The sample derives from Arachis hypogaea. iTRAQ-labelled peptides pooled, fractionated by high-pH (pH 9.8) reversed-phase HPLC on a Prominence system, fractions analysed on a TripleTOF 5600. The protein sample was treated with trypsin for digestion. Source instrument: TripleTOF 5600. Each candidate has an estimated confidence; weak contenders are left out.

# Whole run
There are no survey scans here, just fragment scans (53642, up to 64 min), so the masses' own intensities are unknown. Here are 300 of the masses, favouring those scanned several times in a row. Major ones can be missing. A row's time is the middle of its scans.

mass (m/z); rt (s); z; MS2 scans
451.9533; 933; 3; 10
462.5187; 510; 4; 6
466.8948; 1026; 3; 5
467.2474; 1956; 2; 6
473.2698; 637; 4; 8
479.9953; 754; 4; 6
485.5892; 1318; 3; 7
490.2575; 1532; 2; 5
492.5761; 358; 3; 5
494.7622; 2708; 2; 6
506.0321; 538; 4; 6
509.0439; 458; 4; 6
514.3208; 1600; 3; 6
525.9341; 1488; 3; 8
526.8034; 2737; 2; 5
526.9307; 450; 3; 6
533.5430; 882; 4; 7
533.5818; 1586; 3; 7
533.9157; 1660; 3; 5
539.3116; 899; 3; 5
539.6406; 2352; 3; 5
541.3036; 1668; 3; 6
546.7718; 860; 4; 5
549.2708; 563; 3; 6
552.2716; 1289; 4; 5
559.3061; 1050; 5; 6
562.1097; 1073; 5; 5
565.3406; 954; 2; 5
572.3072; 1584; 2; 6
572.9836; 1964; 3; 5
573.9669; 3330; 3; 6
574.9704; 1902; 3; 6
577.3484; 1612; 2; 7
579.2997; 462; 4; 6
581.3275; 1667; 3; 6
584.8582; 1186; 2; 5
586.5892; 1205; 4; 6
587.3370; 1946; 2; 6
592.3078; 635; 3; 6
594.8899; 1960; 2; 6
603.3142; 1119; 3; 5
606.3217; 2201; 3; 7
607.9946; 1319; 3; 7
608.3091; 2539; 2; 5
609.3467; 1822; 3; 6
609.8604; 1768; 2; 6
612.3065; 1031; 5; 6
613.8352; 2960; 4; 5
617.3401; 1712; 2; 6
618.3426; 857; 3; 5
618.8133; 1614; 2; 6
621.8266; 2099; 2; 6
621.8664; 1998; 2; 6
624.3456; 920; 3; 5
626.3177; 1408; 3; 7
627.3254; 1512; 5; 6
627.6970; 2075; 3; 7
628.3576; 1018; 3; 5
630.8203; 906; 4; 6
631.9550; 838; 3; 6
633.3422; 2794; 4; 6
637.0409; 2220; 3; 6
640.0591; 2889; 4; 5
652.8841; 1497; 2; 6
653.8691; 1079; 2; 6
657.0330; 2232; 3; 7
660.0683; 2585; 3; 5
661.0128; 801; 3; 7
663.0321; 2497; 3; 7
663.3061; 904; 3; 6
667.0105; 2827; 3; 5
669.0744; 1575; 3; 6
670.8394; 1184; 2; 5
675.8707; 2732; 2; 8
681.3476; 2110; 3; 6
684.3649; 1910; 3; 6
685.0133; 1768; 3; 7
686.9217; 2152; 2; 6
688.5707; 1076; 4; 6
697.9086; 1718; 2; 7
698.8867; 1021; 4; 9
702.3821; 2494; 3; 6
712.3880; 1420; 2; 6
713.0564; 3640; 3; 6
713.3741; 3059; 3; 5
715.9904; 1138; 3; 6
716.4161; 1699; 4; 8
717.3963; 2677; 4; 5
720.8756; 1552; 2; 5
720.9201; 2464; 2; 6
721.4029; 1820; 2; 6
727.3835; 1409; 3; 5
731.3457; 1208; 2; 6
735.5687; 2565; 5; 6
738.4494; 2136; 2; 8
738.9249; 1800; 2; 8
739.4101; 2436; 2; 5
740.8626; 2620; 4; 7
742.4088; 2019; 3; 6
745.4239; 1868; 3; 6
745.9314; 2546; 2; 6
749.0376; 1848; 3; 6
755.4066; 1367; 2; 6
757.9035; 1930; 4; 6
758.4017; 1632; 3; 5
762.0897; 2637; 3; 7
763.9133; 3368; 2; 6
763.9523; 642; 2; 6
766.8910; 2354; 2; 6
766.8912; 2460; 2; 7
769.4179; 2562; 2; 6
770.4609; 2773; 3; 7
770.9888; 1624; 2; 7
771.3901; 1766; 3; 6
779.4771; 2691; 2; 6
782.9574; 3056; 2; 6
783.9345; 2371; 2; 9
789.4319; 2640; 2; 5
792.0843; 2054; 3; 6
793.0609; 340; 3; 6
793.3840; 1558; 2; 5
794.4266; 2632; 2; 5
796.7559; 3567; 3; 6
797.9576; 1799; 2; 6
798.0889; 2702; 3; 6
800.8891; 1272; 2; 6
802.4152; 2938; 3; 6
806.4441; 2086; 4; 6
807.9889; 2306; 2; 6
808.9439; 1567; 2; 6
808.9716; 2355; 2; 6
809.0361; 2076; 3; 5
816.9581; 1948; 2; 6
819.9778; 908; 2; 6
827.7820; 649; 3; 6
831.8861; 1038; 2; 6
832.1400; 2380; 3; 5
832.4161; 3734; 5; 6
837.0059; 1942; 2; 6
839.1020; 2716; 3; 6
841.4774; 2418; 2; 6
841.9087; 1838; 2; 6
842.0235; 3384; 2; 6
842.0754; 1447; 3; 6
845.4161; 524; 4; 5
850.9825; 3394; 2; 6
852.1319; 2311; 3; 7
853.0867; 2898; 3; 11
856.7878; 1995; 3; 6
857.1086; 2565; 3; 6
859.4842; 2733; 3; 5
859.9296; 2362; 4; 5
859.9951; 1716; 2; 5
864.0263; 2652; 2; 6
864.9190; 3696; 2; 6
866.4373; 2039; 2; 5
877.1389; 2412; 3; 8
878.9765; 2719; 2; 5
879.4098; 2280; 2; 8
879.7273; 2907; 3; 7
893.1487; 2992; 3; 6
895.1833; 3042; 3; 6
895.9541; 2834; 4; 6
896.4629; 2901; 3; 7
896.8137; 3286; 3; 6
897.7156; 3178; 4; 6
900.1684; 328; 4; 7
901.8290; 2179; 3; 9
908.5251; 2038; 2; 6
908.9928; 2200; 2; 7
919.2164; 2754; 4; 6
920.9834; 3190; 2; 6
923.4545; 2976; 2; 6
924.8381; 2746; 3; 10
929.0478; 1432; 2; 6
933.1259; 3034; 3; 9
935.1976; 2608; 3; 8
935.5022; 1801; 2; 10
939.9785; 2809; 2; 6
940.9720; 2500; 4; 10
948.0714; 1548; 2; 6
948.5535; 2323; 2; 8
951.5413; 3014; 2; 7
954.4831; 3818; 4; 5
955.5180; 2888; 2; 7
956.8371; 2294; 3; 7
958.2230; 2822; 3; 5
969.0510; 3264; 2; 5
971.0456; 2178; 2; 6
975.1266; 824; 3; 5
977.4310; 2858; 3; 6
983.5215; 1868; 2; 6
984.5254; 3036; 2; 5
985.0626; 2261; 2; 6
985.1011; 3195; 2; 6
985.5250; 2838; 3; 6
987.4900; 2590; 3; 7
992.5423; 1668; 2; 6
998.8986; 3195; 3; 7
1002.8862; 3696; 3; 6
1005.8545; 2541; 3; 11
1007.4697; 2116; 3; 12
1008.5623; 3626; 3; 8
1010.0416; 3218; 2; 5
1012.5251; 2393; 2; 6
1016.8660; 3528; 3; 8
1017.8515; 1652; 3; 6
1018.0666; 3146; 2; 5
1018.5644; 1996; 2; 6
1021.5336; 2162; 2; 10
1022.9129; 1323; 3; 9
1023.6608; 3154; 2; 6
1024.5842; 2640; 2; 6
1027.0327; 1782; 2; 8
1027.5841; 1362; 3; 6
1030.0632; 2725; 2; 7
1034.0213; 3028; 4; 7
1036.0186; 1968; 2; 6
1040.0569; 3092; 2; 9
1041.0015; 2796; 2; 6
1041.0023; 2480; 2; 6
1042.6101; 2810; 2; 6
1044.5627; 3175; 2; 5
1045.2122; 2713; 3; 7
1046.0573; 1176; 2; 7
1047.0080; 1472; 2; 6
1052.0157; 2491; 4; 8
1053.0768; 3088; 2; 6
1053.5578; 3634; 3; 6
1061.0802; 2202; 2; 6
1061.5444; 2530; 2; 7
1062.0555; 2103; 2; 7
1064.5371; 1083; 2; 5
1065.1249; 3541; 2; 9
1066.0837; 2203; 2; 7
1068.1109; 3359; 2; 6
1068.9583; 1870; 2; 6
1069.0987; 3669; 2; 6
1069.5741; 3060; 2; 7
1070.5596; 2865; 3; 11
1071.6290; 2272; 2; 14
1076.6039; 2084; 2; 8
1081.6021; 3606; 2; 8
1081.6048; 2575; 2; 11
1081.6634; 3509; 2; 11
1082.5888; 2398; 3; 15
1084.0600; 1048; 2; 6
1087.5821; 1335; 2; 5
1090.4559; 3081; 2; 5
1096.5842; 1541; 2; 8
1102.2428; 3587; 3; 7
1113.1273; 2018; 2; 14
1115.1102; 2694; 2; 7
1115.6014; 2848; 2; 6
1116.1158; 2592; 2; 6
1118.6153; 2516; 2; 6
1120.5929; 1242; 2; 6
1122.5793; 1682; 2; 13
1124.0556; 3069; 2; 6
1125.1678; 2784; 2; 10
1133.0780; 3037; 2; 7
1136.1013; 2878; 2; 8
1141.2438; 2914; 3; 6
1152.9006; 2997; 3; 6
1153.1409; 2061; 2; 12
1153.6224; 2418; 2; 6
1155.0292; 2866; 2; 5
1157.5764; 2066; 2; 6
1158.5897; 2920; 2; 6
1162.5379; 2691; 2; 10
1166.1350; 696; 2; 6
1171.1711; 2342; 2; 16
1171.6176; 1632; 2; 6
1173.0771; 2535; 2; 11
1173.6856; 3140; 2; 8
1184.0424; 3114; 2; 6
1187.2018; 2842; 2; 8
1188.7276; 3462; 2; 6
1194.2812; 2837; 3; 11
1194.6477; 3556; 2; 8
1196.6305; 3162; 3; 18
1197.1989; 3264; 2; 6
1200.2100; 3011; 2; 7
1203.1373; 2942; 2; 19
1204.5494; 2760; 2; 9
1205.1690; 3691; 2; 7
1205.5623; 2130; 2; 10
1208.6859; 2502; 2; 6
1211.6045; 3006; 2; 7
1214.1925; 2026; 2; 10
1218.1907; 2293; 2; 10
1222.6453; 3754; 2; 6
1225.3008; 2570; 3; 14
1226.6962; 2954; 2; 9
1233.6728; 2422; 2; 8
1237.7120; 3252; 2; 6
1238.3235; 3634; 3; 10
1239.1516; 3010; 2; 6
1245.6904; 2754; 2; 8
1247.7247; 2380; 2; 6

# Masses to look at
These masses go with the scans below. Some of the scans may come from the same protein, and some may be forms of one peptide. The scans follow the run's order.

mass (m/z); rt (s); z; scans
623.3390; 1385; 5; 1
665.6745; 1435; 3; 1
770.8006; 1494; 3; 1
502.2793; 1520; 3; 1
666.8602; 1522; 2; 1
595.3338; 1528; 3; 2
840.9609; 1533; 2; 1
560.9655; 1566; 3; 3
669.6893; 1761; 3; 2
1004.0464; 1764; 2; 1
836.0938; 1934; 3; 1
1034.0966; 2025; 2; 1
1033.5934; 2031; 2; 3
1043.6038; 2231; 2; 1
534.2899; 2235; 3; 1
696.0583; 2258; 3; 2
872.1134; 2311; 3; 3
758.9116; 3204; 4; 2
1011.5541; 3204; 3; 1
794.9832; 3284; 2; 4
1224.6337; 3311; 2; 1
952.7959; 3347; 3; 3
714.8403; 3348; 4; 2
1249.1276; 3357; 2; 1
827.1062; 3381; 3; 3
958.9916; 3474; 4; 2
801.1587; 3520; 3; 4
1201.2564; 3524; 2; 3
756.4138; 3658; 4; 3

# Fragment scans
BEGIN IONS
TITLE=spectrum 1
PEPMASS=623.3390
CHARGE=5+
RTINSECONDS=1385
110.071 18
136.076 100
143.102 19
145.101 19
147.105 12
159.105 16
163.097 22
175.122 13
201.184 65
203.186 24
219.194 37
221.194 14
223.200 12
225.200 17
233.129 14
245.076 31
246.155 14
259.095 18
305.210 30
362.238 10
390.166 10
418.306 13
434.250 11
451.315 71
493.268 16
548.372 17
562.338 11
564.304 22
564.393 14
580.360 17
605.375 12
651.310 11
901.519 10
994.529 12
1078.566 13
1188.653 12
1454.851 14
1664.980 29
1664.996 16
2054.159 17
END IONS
Fragment ions: 136.076 -> imm. Y; 451.315 -> y1; 2054.159 -> b12; 548.372 -> y2; 1664.996 -> b9; 1454.851 -> b7; 390.166 -> PYE internal
Peptide matches: {"(itraq8)-IDRGEFK(itraq8)PLPYEAYGYGPK(itraq8)": "good, 90%"}
Protein: Glucose-6-phosphate 1-dehydrogenase (Ahy_B02g057888, A0A445AD74)

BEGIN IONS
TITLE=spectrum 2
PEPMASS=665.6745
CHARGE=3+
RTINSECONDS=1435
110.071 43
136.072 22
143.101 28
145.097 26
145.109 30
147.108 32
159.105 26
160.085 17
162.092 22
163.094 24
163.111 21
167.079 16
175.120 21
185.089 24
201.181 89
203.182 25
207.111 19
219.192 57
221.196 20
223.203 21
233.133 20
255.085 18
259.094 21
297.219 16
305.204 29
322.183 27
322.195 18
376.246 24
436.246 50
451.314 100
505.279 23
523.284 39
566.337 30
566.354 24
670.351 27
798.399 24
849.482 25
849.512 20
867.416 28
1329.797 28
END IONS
Fragment ions: 451.314 -> y1; 436.246 -> b1; 523.284 -> b2; 566.337 -> y2; 867.416 -> b5-H2O; 670.351 -> b3; 798.399 -> b4; 505.279 -> b2-H2O; 849.512 -> y5
Peptide matches: {"(itraq8)-MSFQSFNPSVDK(itraq8)": "firm, 99%"}
Protein: M-phase phosphoprotein (Ahy_B08g094209, A0A444Y876)

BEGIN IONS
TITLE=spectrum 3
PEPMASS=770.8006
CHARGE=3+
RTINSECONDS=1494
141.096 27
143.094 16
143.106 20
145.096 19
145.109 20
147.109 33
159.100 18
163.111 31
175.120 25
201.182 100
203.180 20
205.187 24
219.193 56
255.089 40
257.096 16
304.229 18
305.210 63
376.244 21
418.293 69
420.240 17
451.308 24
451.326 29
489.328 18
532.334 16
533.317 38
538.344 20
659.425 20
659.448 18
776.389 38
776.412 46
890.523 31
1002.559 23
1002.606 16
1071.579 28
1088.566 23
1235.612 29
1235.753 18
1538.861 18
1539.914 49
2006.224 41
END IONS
Fragment ions: 418.293 -> b1; 305.210 -> intact tag; 776.412 -> b4; 533.317 -> b2; 451.326 -> y1; 1071.579 -> b7-H2O; 1002.559 -> b6
Peptide matches: {"(itraq8)-LDQDILSPLAGK(itraq8)K(itraq8)": "good, 90%"}
Protein: Uncharacterized protein (Ahy_A05g022374, A0A445D0L3)

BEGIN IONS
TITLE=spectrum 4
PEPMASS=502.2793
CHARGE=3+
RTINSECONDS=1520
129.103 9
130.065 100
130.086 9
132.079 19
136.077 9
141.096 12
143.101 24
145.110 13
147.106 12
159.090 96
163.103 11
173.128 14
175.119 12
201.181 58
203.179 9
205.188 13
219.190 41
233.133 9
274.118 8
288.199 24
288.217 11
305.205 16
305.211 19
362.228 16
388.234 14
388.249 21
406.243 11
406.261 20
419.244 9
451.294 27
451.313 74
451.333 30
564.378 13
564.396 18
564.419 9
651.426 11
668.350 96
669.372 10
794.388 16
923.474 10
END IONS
Fragment ions: 159.090 -> imm. W; 668.350 -> b3; 451.313 -> y1; 406.261 -> b1; 305.211 -> intact tag; 564.396 -> y2; 651.426 -> y3
Peptide matches: {"(itraq8)-TFDWSLK(itraq8)": "firm, 99%"}
Protein: glycerol-1-phosphatase (Ahy_B01g055084, A0A445AV48)

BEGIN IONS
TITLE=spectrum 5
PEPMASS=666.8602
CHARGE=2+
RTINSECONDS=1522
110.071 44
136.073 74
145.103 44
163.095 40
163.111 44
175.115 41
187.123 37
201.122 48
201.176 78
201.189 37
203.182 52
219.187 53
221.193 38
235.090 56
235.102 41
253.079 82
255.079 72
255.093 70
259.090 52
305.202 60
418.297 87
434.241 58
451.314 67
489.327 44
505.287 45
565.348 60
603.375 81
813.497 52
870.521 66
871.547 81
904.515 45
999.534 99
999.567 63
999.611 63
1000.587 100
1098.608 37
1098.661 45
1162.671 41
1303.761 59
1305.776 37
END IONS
Fragment ions: 418.297 -> b1; 603.375 -> b4; 870.521 -> b7; 999.567 -> b8; 235.090 -> y2; 813.497 -> b6; 1098.661 -> b9; 489.327 -> b2
Peptide matches: {"(itraq8)-IAGGPLGEVTD": "firm, 99%"}
Protein: Chlorophyll a-b binding protein, chloroplastic (Ahy_A05g021819, A0A445CYP2)

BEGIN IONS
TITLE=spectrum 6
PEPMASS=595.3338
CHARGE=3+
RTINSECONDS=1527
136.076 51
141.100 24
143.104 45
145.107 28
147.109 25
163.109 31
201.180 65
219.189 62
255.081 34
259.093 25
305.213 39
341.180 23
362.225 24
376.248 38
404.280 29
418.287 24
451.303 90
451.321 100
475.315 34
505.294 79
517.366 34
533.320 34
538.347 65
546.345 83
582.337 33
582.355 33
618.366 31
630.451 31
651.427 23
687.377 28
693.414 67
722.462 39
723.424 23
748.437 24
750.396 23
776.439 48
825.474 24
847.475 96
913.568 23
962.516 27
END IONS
Fragment ions: 451.321 -> y1; 847.475 -> b6; 505.294 -> b2; 776.439 -> b5; 305.213 -> intact tag; 376.248 -> b1; 582.355 -> y2; 618.366 -> b3
Peptide matches: {"(itraq8)-AEISAALNQMK(itraq8)": "firm, 99%"}
Protein: ATP synthase subunit b (Ahy_A08g040898, A0A445C0Y5)

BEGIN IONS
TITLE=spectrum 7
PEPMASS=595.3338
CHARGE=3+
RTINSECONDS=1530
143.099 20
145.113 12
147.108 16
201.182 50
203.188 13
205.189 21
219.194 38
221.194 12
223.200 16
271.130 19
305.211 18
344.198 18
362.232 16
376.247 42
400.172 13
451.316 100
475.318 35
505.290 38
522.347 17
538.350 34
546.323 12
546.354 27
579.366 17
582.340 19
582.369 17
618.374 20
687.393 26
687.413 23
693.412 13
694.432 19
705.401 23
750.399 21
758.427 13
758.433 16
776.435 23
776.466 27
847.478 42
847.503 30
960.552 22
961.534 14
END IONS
The same precursor as scan 6 and at about the same time. Shared peaks include that scan's b1, b2, b3, b5, b6 and y1.
Fragment ions: 451.316 -> y1; 376.247 -> b1; 847.478 -> b6; 505.290 -> b2; 687.393 -> b4-H2O; 705.401 -> b4; 776.435 -> b5; 960.552 -> b7; 618.374 -> b3; 305.211 -> intact tag; 758.433 -> b5-H2O
Peptide matches: {"(itraq8)-AEISAALNQMK(itraq8)": "firm, 99%"}
Protein: ATP synthase subunit b (Ahy_A08g040898, A0A445C0Y5)

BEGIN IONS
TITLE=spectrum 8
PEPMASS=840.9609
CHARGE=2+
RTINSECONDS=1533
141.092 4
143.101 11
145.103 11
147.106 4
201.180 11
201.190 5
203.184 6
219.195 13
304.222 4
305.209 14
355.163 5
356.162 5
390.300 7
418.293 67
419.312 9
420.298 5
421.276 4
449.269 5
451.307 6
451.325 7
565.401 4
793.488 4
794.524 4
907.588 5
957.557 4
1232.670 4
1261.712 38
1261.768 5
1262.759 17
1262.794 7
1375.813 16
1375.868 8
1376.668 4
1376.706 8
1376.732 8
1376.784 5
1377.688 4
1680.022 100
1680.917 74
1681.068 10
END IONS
Fragment ions: 1680.917 -> precursor; 449.269 -> b2; 1232.670 -> y11; 421.276 -> a2
Peptide matches: {"(itraq8)-GSPLALAQAYETR": "tentative, 60%"}
Protein: Porphobilinogen deaminase, chloroplastic (Ahy_A05g024754, A0A445D6W1), if the peptide is right

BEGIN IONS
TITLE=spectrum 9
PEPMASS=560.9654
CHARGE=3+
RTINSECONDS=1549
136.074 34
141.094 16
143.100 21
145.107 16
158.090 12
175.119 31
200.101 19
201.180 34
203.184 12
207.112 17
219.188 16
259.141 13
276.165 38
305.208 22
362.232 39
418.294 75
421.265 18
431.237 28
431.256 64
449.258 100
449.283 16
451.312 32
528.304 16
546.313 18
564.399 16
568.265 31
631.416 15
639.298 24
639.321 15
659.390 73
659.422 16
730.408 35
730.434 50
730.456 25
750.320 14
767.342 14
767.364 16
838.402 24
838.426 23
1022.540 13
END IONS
Fragment ions: 449.258 -> b2; 659.390 -> b4; 431.256 -> b2-H2O; 730.434 -> b5; 362.232 -> b1; 276.165 -> y2; 136.074 -> imm. Y; 568.265 -> y4; 175.119 -> y1; 838.402 -> y7; 305.208 -> intact tag; 200.101 -> AQ internal; 546.313 -> b3; 421.265 -> a2; 767.364 -> y6; 528.304 -> b3-H2O; 639.321 -> y5; 259.141 -> y2-NH3; 1022.540 -> y9; 158.090 -> y1-NH3
Peptide matches: {"(itraq8)-GSPLALAQAYETR": "firm, 99%"}
Protein: Porphobilinogen deaminase, chloroplastic (Ahy_A05g024754, A0A445D6W1)

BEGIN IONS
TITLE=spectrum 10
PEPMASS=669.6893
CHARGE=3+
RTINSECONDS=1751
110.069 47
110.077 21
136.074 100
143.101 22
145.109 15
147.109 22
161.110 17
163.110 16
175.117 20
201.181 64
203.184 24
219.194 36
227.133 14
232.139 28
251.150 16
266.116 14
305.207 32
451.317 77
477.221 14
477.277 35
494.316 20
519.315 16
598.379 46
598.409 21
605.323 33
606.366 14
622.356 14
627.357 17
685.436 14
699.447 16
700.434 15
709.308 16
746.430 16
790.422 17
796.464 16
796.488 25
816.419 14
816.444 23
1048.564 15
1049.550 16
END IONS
Fragment ions: 136.074 -> imm. Y; 451.317 -> y1; 110.069 -> imm. H; 598.379 -> y2; 477.277 -> b4; 796.488 -> y4; 816.444 -> b7-H2O; 699.447 -> y3
Peptide matches: {"(ac)-ALLHQQTVDYPTFK(itraq8)": "good, 90%"}
Protein: GTP-binding nuclear protein (Ahy_A01g000421, A0A445EKA8)

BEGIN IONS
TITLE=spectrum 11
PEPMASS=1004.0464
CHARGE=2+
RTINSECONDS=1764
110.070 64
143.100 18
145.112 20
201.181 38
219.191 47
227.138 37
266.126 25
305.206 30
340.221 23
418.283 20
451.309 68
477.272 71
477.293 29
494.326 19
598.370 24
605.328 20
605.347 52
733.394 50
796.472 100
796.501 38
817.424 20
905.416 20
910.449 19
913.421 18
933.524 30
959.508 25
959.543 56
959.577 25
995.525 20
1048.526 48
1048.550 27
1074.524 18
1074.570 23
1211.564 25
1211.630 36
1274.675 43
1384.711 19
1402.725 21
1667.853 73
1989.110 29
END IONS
The same neutral mass as scan 10, in a different charge state and at about the same time. The peaks in common include scan 10's b4, y1 and y4.
Fragment ions: 1667.853 -> y11; 477.272 -> b4; 451.309 -> y1; 110.070 -> imm. H; 959.543 -> y5; 605.347 -> b5; 733.394 -> b6; 1274.675 -> y8; 796.501 -> y4; 227.138 -> b2; 933.524 -> b8; 1048.550 -> b9; 340.221 -> b3; 1074.570 -> y6; 1402.725 -> y9; 817.424 -> b7-NH3; 995.525 -> precursor-NH3²⁺; 1384.711 -> y9-H2O
Peptide matches: {"(ac)-ALLHQQTVDYPTFK(itraq8)": "firm, 99%"}
Protein: GTP-binding nuclear protein (Ahy_A01g000421, A0A445EKA8)

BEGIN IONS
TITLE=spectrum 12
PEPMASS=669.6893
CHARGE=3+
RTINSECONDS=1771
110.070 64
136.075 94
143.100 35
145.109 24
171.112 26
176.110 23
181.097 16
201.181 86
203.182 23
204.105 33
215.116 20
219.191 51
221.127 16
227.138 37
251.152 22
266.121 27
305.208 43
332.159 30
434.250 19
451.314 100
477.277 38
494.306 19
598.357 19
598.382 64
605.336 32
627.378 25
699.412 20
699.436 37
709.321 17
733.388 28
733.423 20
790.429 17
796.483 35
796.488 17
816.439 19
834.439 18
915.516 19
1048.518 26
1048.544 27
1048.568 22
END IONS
Same precursor as scan 10 and at about the same time. Recurring here: scan 10's b4, y1, y2, y3 and y4.
Fragment ions: 451.314 -> y1; 136.075 -> imm. Y; 110.070 -> imm. H; 598.382 -> y2; 305.208 -> intact tag; 477.277 -> b4; 227.138 -> b2; 699.436 -> y3; 605.336 -> b5; 733.388 -> b6; 266.121 -> HQ internal; 1048.544 -> b9; 816.439 -> b7-H2O; 915.516 -> b8-H2O; 834.439 -> b7; 796.488 -> y4
Peptide matches: {"(ac)-ALLHQQTVDYPTFK(itraq8)": "firm, 99%"}
Protein: GTP-binding nuclear protein (Ahy_A01g000421, A0A445EKA8)

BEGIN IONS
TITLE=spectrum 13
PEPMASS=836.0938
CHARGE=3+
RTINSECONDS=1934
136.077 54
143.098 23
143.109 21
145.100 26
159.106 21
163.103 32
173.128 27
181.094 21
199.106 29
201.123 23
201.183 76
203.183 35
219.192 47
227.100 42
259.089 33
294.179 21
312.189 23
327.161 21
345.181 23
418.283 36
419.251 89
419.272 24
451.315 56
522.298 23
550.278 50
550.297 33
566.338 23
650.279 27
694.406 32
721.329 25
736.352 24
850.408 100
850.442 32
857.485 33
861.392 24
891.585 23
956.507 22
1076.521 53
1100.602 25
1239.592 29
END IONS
Fragment ions: 850.408 -> b4; 419.251 -> b1; 136.077 -> imm. Y; 1076.521 -> b6; 550.297 -> b2; 694.406 -> y3; 1239.592 -> b7; 522.298 -> a2
Peptide matches: {"(itraq8)-NMWNPEYPTLVYK(itraq8)QD": "good, 90%"}
Protein: Malic enzyme (Ahy_A02g010012, A0A445EIS2)

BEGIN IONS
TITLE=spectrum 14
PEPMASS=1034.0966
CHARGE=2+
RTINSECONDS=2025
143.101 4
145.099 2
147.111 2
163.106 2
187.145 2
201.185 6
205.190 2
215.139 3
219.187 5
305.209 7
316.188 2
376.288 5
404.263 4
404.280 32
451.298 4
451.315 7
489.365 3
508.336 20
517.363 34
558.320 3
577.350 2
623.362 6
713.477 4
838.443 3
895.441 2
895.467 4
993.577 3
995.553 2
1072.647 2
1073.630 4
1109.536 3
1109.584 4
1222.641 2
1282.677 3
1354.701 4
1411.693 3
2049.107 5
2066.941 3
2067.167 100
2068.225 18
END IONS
Fragment ions: 517.363 -> b2; 404.280 -> b1; 508.336 -> y2; 305.209 -> intact tag; 451.315 -> y1; 623.362 -> y3; 376.288 -> a1; 1109.584 -> y8; 713.477 -> b4; 895.467 -> y6; 489.365 -> a2; 838.443 -> y5; 1222.641 -> y9; 1072.647 -> b7
Peptide matches: {"(itraq8)-VLPVMIDVGTNN(deam)GK(itraq8) as its M+1 isotope": "fair, 80%"}
Protein: Malic enzyme (Ahy_A02g010012, A0A445EIS2), if the peptide is right

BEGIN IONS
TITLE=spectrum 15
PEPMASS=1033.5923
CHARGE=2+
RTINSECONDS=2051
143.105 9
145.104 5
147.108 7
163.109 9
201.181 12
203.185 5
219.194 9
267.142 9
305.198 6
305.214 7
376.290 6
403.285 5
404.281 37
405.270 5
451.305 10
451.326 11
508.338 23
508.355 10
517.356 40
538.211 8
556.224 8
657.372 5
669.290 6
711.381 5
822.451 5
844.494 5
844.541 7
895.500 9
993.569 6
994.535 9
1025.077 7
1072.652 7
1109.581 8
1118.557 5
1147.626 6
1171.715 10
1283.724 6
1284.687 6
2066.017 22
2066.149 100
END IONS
Fragment ions: 517.356 -> b2; 404.281 -> b1; 508.338 -> y2; 451.326 -> y1; 1171.715 -> b8; 844.541 -> b5; 305.214 -> intact tag; 1072.652 -> b7; 376.290 -> a1; 993.569 -> y7; 822.451 -> y13-H2O²⁺
Peptide matches: {"(itraq8)-VLPVMIDVGTNNGK(itraq8) as its M+1 isotope": "tentative, 55%", "(itraq8)-VLPVMIDVGTNN(deam)GK(itraq8)": "speculative, 30%"}
The 1 Da shift has two readings: isotope or deamidation.
Protein: Malic enzyme (Ahy_A02g010012, A0A445EIS2)

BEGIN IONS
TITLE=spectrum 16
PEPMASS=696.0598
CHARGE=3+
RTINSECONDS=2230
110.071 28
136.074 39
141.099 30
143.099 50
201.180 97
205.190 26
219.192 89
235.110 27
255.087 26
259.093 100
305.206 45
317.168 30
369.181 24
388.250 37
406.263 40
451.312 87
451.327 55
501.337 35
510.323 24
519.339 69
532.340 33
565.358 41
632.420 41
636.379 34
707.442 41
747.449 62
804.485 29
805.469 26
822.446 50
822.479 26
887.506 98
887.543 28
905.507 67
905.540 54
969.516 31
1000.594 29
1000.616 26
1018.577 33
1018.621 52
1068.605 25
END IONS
Fragment ions: 887.506 -> b6-H2O; 451.312 -> y1; 519.339 -> b2; 747.449 -> b4; 905.540 -> b6; 1018.621 -> b7; 822.446 -> y5; 707.442 -> y4; 565.358 -> y2; 632.420 -> b3; 406.263 -> b1; 501.337 -> b2-H2O; 969.516 -> y6; 804.485 -> b5; 1000.594 -> b7-H2O; 1068.605 -> y7
Peptide matches: {"(itraq8)-TILDGTLVFDAANK(itraq8)": "firm, 99%"}
Protein: Uncharacterized protein (Ahy_B06g086102, A0A444YWP8)

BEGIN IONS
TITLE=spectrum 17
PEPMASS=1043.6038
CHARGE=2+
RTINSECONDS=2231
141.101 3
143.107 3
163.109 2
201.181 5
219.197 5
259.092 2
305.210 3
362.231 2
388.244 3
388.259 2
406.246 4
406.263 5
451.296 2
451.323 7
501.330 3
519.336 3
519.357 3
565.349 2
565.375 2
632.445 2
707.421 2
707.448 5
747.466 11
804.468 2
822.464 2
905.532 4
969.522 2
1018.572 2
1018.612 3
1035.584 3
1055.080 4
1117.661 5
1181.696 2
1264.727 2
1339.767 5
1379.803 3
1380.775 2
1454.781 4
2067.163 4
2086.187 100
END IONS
Same neutral mass as scan 16, in a different charge state and at about the same time. Recurring here: scan 16's b4, b5, b6, b7, y1, y4, y5 and y6.
Fragment ions: 747.466 -> b4; 451.323 -> y1; 1339.767 -> y10; 406.263 -> b1; 1117.661 -> b8; 707.448 -> y4; 905.532 -> b6; 1454.781 -> y11; 519.336 -> b2; 1018.612 -> b7; 501.330 -> b2-H2O; 1264.727 -> b9; 969.522 -> y6; 822.464 -> y5; 1181.696 -> y8; 804.468 -> b5
Peptide matches: {"(itraq8)-TILDGTLVFDAANK(itraq8)": "firm, 99%"}
Protein: Uncharacterized protein (Ahy_B06g086102, A0A444YWP8)

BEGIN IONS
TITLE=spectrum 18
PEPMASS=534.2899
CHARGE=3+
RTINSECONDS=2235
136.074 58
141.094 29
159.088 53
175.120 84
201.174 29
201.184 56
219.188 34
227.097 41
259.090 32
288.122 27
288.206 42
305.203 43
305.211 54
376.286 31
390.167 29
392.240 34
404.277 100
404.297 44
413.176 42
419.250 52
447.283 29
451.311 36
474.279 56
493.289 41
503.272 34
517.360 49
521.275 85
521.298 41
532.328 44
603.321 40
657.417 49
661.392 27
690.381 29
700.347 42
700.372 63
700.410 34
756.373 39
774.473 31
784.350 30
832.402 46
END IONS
Fragment ions: 521.275 -> b2; 175.120 -> y1; 700.372 -> y5; 474.279 -> y3; 305.211 -> intact tag; 159.088 -> imm. W; 288.206 -> y2; 413.176 -> PEW internal; 493.289 -> a2; 603.321 -> y4; 392.240 -> b1; 503.272 -> b2-H2O
Peptide matches: {"(itraq8)-SEPALVPEWLR": "firm, 99%"}
Protein: Mediator of RNA polymerase II transcription subunit 1 (Ahy_A04g020028, A0A445DGZ1)

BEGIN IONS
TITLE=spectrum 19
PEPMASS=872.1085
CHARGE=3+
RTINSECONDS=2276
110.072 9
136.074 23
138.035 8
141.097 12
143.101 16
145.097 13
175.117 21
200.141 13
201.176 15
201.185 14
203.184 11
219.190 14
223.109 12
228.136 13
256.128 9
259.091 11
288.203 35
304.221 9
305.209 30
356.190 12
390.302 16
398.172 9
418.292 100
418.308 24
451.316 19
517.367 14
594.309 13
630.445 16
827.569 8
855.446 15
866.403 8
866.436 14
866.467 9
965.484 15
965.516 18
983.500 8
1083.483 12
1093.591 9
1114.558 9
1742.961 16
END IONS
Fragment ions: 418.292 -> b1; 136.074 -> imm. Y; 175.117 -> y1; 390.302 -> a1; 965.484 -> y8-H2O; 855.446 -> y7; 866.436 -> precursor-NH3³⁺; 1114.558 -> y9; 983.500 -> y8; 866.403 -> y15²⁺
Peptide matches: {"(itraq8)-IPPSALQSGETDMQTTAYLMR": "good, 90%"}
Protein: Amidase domain-containing protein (Ahy_B10g100801, A0A444WXX6)

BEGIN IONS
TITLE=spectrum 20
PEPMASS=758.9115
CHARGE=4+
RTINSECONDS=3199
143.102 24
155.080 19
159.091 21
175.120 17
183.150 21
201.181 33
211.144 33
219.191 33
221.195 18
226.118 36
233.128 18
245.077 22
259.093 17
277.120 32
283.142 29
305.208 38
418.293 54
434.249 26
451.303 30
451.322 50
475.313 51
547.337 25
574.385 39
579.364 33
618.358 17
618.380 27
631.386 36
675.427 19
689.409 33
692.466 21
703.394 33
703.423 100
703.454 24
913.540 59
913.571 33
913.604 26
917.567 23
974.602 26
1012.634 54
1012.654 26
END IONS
Fragment ions: 703.423 -> b4; 418.293 -> b1; 1012.634 -> b7; 475.313 -> b2; 451.322 -> y1; 574.385 -> b3; 913.571 -> b6; 974.602 -> y6; 917.567 -> y5; 692.466 -> y3; 675.427 -> y3-NH3
Peptide matches: {"(itraq8)-LGVEPLVFELDEMGPQGPQLQK(itraq8)": "good, 90%"}
Protein: Electron transporter/thiol-disulfide exchange intermediate protein (Ahy_B02g058964, B4UW61)

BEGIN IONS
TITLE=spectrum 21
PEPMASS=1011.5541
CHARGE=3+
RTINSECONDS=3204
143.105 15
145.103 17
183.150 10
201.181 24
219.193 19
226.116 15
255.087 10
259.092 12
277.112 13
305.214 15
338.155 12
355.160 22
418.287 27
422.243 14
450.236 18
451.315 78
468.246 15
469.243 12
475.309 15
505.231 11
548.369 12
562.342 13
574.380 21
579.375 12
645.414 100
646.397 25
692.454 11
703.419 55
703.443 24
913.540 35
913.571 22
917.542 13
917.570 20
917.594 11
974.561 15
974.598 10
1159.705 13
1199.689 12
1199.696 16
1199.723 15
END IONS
Same neutral mass as scan 20, in a different charge state and at about the same time. Shared peaks include that scan's b2, b3, b4, b6, y1, y3, y5 and y6.
Fragment ions: 451.315 -> y1; 703.419 -> b4; 418.287 -> b1; 913.571 -> b6; 574.380 -> b3; 917.570 -> y5; 1199.696 -> y8; 475.309 -> b2; 562.342 -> y2-NH3; 1159.705 -> b8; 579.375 -> y2; 692.454 -> y3; 974.598 -> y6
Peptide matches: {"(itraq8)-LGVEPLVFELDEMGPQGPQLQK(itraq8)": "firm, 99%"}
Protein: Electron transporter/thiol-disulfide exchange intermediate protein (Ahy_B02g058964, B4UW61)

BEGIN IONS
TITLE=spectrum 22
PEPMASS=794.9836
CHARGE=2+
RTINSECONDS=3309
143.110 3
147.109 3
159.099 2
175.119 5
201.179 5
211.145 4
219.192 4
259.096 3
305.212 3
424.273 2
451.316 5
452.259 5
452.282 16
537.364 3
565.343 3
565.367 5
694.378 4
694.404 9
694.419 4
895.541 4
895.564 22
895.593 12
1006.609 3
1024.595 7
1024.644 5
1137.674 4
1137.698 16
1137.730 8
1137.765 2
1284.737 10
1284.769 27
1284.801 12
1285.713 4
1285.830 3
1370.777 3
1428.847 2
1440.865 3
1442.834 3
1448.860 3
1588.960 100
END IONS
Fragment ions: 895.564 -> y8; 452.282 -> b1; 1137.698 -> y10; 1284.737 -> b9-NH3; 694.404 -> b3; 1024.595 -> y9; 175.119 -> y1; 565.367 -> b2; 1006.609 -> y9-H2O; 537.364 -> a2; 305.212 -> intact tag
Peptide matches: {"(itraq8)-FLEPLVINALR": "tentative, 45%", "(itraq8)-FLEPLVLNALR": "tentative, 45%"}
The sequence fits with Ile and with Leu.
Protein: Thioesterase domain-containing protein (Ahy_A08g041049, A0A445C1I0)

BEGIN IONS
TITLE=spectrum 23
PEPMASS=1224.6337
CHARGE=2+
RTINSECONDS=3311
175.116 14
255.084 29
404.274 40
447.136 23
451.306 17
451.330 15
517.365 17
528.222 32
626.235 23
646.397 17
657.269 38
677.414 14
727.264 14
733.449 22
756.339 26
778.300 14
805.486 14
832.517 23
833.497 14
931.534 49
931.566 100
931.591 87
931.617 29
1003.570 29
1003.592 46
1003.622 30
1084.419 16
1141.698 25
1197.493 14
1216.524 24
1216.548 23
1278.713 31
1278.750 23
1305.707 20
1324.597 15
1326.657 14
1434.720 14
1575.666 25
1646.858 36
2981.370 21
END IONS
Fragment ions: 1003.592 -> y9; 1646.858 -> y15; 1305.707 -> y12; 175.116 -> y1; 805.486 -> y7; 1434.720 -> y13
Peptide matches: {"(itraq8)-DDPAVPDESNTPTFASVILR": "good, 90%"}
Protein: Glucose-6-phosphate 1-dehydrogenase (Ahy_B02g057888, A0A445AD74)

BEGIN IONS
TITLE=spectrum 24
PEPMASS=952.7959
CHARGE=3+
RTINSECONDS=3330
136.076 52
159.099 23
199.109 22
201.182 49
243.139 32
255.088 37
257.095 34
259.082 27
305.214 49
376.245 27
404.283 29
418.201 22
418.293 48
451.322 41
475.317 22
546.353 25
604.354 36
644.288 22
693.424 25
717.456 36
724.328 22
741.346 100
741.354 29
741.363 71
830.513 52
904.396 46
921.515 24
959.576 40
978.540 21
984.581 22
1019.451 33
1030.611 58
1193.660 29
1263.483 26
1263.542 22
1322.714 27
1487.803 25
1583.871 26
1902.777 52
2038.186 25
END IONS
Fragment ions: 1030.611 -> b7; 136.076 -> imm. Y; 830.513 -> b5; 305.214 -> intact tag; 959.576 -> b6; 604.354 -> b3; 717.456 -> b4; 1019.451 -> y8; 1193.660 -> b8; 741.354 -> y6; 376.245 -> b1; 1322.714 -> b9; 475.317 -> b2; 418.201 -> y3; 644.288 -> y5; 724.328 -> y6-NH3
Peptide matches: {"(itraq8)-AVEILEAYEGTLEDDYPPENER": "firm, 99%"}
Protein: N-alpha-acetyltransferase (Ahy_A09g046590, A0A445BQD0)

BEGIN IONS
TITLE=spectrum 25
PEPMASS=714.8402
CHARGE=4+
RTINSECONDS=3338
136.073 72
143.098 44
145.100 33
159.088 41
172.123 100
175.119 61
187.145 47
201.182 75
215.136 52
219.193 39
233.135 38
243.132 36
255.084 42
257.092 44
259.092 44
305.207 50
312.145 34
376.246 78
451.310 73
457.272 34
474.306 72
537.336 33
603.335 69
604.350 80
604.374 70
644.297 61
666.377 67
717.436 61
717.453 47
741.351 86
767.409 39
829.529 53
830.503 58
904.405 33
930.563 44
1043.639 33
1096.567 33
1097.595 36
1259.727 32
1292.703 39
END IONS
The same neutral mass as scan 24, at another charge and at about the same time. The peaks in common include scan 24's b1, b3, b4, y5 and y6.
Fragment ions: 741.351 -> y6; 604.350 -> b3; 376.246 -> b1; 175.119 -> y1; 644.297 -> y5; 717.453 -> b4; 904.405 -> y7
Peptide matches: {"(itraq8)-AVEILEAYEGTLEDDYPPENER": "good, 90%"}
Protein: N-alpha-acetyltransferase (Ahy_A09g046590, A0A445BQD0)

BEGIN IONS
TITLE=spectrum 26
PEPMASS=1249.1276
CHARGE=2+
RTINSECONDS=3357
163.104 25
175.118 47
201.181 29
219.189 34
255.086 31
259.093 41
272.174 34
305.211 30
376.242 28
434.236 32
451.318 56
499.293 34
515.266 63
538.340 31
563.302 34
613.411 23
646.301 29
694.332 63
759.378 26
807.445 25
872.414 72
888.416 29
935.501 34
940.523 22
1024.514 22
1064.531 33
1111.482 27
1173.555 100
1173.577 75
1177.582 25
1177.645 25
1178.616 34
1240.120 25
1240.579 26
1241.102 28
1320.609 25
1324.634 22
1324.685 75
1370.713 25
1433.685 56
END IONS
Fragment ions: 1173.555 -> y11; 1324.685 -> b8; 694.332 -> b3; 515.266 -> y5; 1433.685 -> y13; 175.118 -> y1; 563.302 -> b2; 1064.531 -> b6; 305.211 -> intact tag; 888.416 -> y8; 646.301 -> y6; 1240.579 -> precursor-NH3²⁺; 759.378 -> y7; 1240.120 -> precursor-H2O²⁺; 1320.609 -> y12
Peptide matches: {"(itraq8)-EEMLQELFPTSELMPGADR": "firm, 99%"}
Protein: glycerol-1-phosphatase (Ahy_B01g055084, A0A445AV48)

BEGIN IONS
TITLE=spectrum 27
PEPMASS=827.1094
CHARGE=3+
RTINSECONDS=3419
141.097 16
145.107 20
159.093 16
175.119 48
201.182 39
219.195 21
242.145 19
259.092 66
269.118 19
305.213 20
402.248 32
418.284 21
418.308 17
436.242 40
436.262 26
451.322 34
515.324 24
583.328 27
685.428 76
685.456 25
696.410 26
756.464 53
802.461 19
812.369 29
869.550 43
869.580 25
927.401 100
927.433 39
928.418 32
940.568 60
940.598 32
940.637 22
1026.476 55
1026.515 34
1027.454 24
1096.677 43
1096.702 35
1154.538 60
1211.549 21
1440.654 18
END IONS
Fragment ions: 685.428 -> y7; 1154.538 -> b7; 1026.476 -> b6; 756.464 -> y8; 175.119 -> y1; 869.550 -> y9; 1096.677 -> y12; 436.242 -> b1; 927.433 -> b5; 402.248 -> y4; 940.598 -> y10; 583.328 -> b2; 515.324 -> y5; 1211.549 -> b8; 305.213 -> intact tag; 1440.654 -> b11
Peptide matches: {"(itraq8)-MFNDDVQGTAGVAIAGLLGAVR": "firm, 99%"}
Protein: Malic enzyme (Ahy_A02g010012, A0A445EIS2)

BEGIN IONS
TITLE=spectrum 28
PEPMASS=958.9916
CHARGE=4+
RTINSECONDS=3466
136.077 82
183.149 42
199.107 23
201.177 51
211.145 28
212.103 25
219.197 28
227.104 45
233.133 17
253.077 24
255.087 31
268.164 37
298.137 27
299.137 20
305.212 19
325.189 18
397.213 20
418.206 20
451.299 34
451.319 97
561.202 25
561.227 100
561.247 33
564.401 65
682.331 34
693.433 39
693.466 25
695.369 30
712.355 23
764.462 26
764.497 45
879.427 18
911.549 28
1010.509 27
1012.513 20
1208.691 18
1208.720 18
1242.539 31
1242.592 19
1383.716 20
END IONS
Fragment ions: 561.227 -> PGGSFD internal; 451.319 -> y1; 136.077 -> imm. Y; 564.401 -> y2; 693.433 -> y3; 268.164 -> GPL internal; 695.369 -> b8; 911.549 -> y5; 298.137 -> PEA internal; 1010.509 -> b11; 212.103 -> GGP internal; 299.137 -> PGGS internal; 1383.716 -> b14; 305.212 -> intact tag; 325.189 -> GGPL internal; 1208.691 -> y8
Peptide matches: {"IAGGPLGEVTDPLYPGGSFDPLGLADDPEAFAELK(itraq8)": "tentative, 60%"}
Protein: Chlorophyll a-b binding protein, chloroplastic (Ahy_A05g021819, A0A445CYP2), if the peptide is right

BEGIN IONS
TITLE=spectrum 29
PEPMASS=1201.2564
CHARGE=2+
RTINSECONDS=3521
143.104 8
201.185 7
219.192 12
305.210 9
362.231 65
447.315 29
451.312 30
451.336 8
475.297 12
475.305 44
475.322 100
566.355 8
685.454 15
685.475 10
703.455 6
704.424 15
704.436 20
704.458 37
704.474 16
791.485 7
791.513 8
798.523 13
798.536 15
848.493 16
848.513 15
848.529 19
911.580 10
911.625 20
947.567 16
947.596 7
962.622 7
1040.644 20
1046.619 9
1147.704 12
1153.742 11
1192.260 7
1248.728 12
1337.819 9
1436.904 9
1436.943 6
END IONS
Fragment ions: 475.322 -> b2; 362.231 -> b1; 704.458 -> y4; 451.312 -> y1; 447.315 -> a2; 911.625 -> b6; 685.454 -> b4; 848.513 -> y6; 798.536 -> b5; 1248.728 -> y10; 1147.704 -> y9; 1153.742 -> b8; 305.210 -> intact tag; 1337.819 -> b10-H2O; 1436.904 -> b11-H2O; 566.355 -> PLLIE internal; 1192.260 -> precursor-H2O²⁺; 947.596 -> y7; 791.485 -> y5
Peptide matches: {"(itraq8)-GIPLLIELTTVVGSPGVK(itraq8)": "firm, 99%"}
Protein: Beta-adaptin-like protein (Ahy_A03g016193, A0A445E2J5)

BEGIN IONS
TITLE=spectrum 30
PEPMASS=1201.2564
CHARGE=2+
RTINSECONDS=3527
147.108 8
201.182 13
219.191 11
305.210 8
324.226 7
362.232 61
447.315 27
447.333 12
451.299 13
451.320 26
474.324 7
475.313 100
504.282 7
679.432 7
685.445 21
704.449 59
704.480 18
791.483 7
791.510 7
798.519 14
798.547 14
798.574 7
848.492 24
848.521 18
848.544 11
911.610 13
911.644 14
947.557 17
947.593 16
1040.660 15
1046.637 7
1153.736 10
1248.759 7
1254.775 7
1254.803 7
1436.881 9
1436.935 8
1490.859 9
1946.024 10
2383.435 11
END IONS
Same precursor as scan 29 and at about the same time. Recurring here: scan 29's b5, b6, b8, y1, y4, y5, y6 and y7.
Fragment ions: 475.313 -> b2; 362.232 -> b1; 704.449 -> y4; 447.315 -> a2; 451.320 -> y1; 685.445 -> b4; 848.521 -> y6; 947.593 -> y7; 1040.660 -> b7; 798.547 -> b5; 911.610 -> b6; 1153.736 -> b8; 1436.881 -> b11-H2O; 1490.859 -> y12; 305.210 -> intact tag; 679.432 -> PLLIEL internal; 1254.803 -> b9; 1248.759 -> y10; 324.226 -> IPL internal; 791.483 -> y5; 1046.637 -> y8
Peptide matches: {"(itraq8)-GIPLLIELTTVVGSPGVK(itraq8)": "firm, 99%"}
Protein: Beta-adaptin-like protein (Ahy_A03g016193, A0A445E2J5)

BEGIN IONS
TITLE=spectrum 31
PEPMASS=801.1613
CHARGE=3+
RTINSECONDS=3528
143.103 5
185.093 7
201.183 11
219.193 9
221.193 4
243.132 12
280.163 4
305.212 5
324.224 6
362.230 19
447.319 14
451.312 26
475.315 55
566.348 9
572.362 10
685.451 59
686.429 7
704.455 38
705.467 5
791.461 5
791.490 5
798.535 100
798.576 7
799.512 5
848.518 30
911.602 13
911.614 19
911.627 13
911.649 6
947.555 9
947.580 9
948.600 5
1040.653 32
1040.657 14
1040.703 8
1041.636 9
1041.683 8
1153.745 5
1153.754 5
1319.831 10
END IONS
Same neutral mass as scan 29, at another charge and at about the same time. Recurring here: that scan's b5, b6, b8, y1, y4, y5, y6 and y7.
Fragment ions: 798.535 -> b5; 685.451 -> b4; 475.315 -> b2; 704.455 -> y4; 848.518 -> y6; 451.312 -> y1; 362.230 -> b1; 1040.657 -> b7; 447.319 -> a2; 911.627 -> b6; 243.132 -> IE internal; 572.362 -> b3; 947.580 -> y7; 566.348 -> PLLIE internal; 185.093 -> SP internal; 324.224 -> IPL internal; 1153.745 -> b8; 305.212 -> intact tag; 791.490 -> y5
Peptide matches: {"(itraq8)-GIPLLIELTTVVGSPGVK(itraq8)": "firm, 99%"}
Protein: Beta-adaptin-like protein (Ahy_A03g016193, A0A445E2J5)

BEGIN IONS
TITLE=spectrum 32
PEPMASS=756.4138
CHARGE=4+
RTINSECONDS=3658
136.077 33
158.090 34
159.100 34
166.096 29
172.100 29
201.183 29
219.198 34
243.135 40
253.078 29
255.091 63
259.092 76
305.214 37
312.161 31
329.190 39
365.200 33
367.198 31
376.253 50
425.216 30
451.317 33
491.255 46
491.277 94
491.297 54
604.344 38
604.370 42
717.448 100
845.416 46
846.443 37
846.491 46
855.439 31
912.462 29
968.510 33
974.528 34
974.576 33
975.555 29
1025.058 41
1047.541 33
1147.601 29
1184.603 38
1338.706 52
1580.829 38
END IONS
Fragment ions: 717.448 -> b4; 491.277 -> b2; 1338.706 -> y12; 376.253 -> b1; 846.491 -> b5; 845.416 -> y8; 604.370 -> b3; 1025.058 -> y18²⁺; 243.135 -> LE internal; 329.190 -> y3; 1184.603 -> y11-NH3; 1580.829 -> y14; 846.443 -> y15-H2O²⁺; 305.214 -> intact tag; 158.090 -> y1-NH3; 974.528 -> b6; 136.077 -> imm. Y; 968.510 -> y17²⁺; 855.439 -> y15²⁺; 312.161 -> y3-NH3
Peptide matches: {"(itraq8)-ADILEQLILELEHSIRPAGQYPGR": "firm, 99%"}
Protein: N-alpha-acetyltransferase (Ahy_A09g046590, A0A445BQD0)

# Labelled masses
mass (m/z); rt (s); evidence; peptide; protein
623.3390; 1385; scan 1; (itraq8)-IDRGEFK(itraq8)PLPYEAYGYGPK(itraq8); Glucose-6-phosphate 1-dehydrogenase (A0A445AD74)
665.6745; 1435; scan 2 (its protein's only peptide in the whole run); (itraq8)-MSFQSFNPSVDK(itraq8); M-phase phosphoprotein (A0A444Y876) (rests on one peptide)
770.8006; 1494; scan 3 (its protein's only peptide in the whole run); (itraq8)-LDQDILSPLAGK(itraq8)K(itraq8); Uncharacterized protein (A0A445D0L3) (rests on one peptide)
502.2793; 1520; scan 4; (itraq8)-TFDWSLK(itraq8); glycerol-1-phosphatase (A0A445AV48)
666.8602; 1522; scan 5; (itraq8)-IAGGPLGEVTD; Chlorophyll a-b binding protein, chloroplastic (A0A445CYP2)
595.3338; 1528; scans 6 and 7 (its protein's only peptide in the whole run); (itraq8)-AEISAALNQMK(itraq8); ATP synthase subunit b (A0A445C0Y5) (rests on one peptide)
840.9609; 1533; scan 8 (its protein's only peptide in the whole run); (itraq8)-GSPLALAQAYETR (uncertain); Porphobilinogen deaminase, chloroplastic (A0A445D6W1), if the peptide is right (rests on one peptide)
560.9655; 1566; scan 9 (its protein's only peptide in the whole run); (itraq8)-GSPLALAQAYETR; Porphobilinogen deaminase, chloroplastic (A0A445D6W1) (rests on one peptide)
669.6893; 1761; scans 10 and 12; (ac)-ALLHQQTVDYPTFK(itraq8); GTP-binding nuclear protein (A0A445EKA8)
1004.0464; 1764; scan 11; (ac)-ALLHQQTVDYPTFK(itraq8); GTP-binding nuclear protein (A0A445EKA8)
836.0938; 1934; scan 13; (itraq8)-NMWNPEYPTLVYK(itraq8)QD; Malic enzyme (A0A445EIS2)
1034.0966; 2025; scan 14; (itraq8)-VLPVMIDVGTNN(deam)GK(itraq8) as its M+1 isotope (uncertain); Malic enzyme (A0A445EIS2), if the peptide is right
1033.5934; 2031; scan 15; (itraq8)-VLPVMIDVGTNNGK(itraq8) as its M+1 isotope (uncertain); Malic enzyme (A0A445EIS2)
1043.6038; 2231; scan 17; (itraq8)-TILDGTLVFDAANK(itraq8); Uncharacterized protein (A0A444YWP8)
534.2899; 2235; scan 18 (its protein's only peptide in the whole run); (itraq8)-SEPALVPEWLR; Mediator of RNA polymerase II transcription subunit 1 (A0A445DGZ1) (rests on one peptide)
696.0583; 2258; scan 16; (itraq8)-TILDGTLVFDAANK(itraq8); Uncharacterized protein (A0A444YWP8)
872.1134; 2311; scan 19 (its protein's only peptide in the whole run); (itraq8)-IPPSALQSGETDMQTTAYLMR; Amidase domain-containing protein (A0A444WXX6) (rests on one peptide)
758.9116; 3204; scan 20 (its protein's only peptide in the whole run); (itraq8)-LGVEPLVFELDEMGPQGPQLQK(itraq8); Electron transporter/thiol-disulfide exchange intermediate protein (B4UW61) (rests on one peptide)
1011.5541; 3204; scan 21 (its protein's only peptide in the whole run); (itraq8)-LGVEPLVFELDEMGPQGPQLQK(itraq8); Electron transporter/thiol-disulfide exchange intermediate protein (B4UW61) (rests on one peptide)
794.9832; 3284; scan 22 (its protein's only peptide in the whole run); (itraq8)-FLEPLVINALR (I or L uncertain); Thioesterase domain-containing protein (A0A445C1I0) (rests on one peptide)
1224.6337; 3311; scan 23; (itraq8)-DDPAVPDESNTPTFASVILR; Glucose-6-phosphate 1-dehydrogenase (A0A445AD74)
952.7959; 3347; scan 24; (itraq8)-AVEILEAYEGTLEDDYPPENER; N-alpha-acetyltransferase (A0A445BQD0)
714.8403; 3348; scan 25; (itraq8)-AVEILEAYEGTLEDDYPPENER; N-alpha-acetyltransferase (A0A445BQD0)
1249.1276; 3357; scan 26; (itraq8)-EEMLQELFPTSELMPGADR; glycerol-1-phosphatase (A0A445AV48)
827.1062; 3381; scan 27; (itraq8)-MFNDDVQGTAGVAIAGLLGAVR; Malic enzyme (A0A445EIS2)
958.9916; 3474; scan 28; IAGGPLGEVTDPLYPGGSFDPLGLADDPEAFAELK(itraq8) (uncertain); Chlorophyll a-b binding protein, chloroplastic (A0A445CYP2), if the peptide is right
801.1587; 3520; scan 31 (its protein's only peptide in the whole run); (itraq8)-GIPLLIELTTVVGSPGVK(itraq8); Beta-adaptin-like protein (A0A445E2J5) (rests on one peptide)
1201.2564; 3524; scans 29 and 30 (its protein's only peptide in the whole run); (itraq8)-GIPLLIELTTVVGSPGVK(itraq8); Beta-adaptin-like protein (A0A445E2J5) (rests on one peptide)
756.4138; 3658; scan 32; (itraq8)-ADILEQLILELEHSIRPAGQYPGR; N-alpha-acetyltransferase (A0A445BQD0)

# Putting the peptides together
- Scans 1 and 23: 2 peptides of Glucose-6-phosphate 1-dehydrogenase (Ahy_B02g057888, A0A445AD74). These scans cover residues 310-329 and 469-487 of its 509 residues.
- Scans 4 and 26: 2 peptides of glycerol-1-phosphatase (Ahy_B01g055084, A0A445AV48). These scans cover residues 115-121 and 156-174 of its 305 residues.
- Scans 13, 15 and 27: 3 peptides of Malic enzyme (Ahy_A02g010012, A0A445EIS2). These scans cover residues 228-241, 304-325 and 608-622 of its 622 residues. Scan 14 may belong here too.
- Scans 24, 25 and 32: 2 peptides of N-alpha-acetyltransferase (Ahy_A09g046590, A0A445BQD0). These scans cover residues 164-185 and 347-370 of its 900 residues.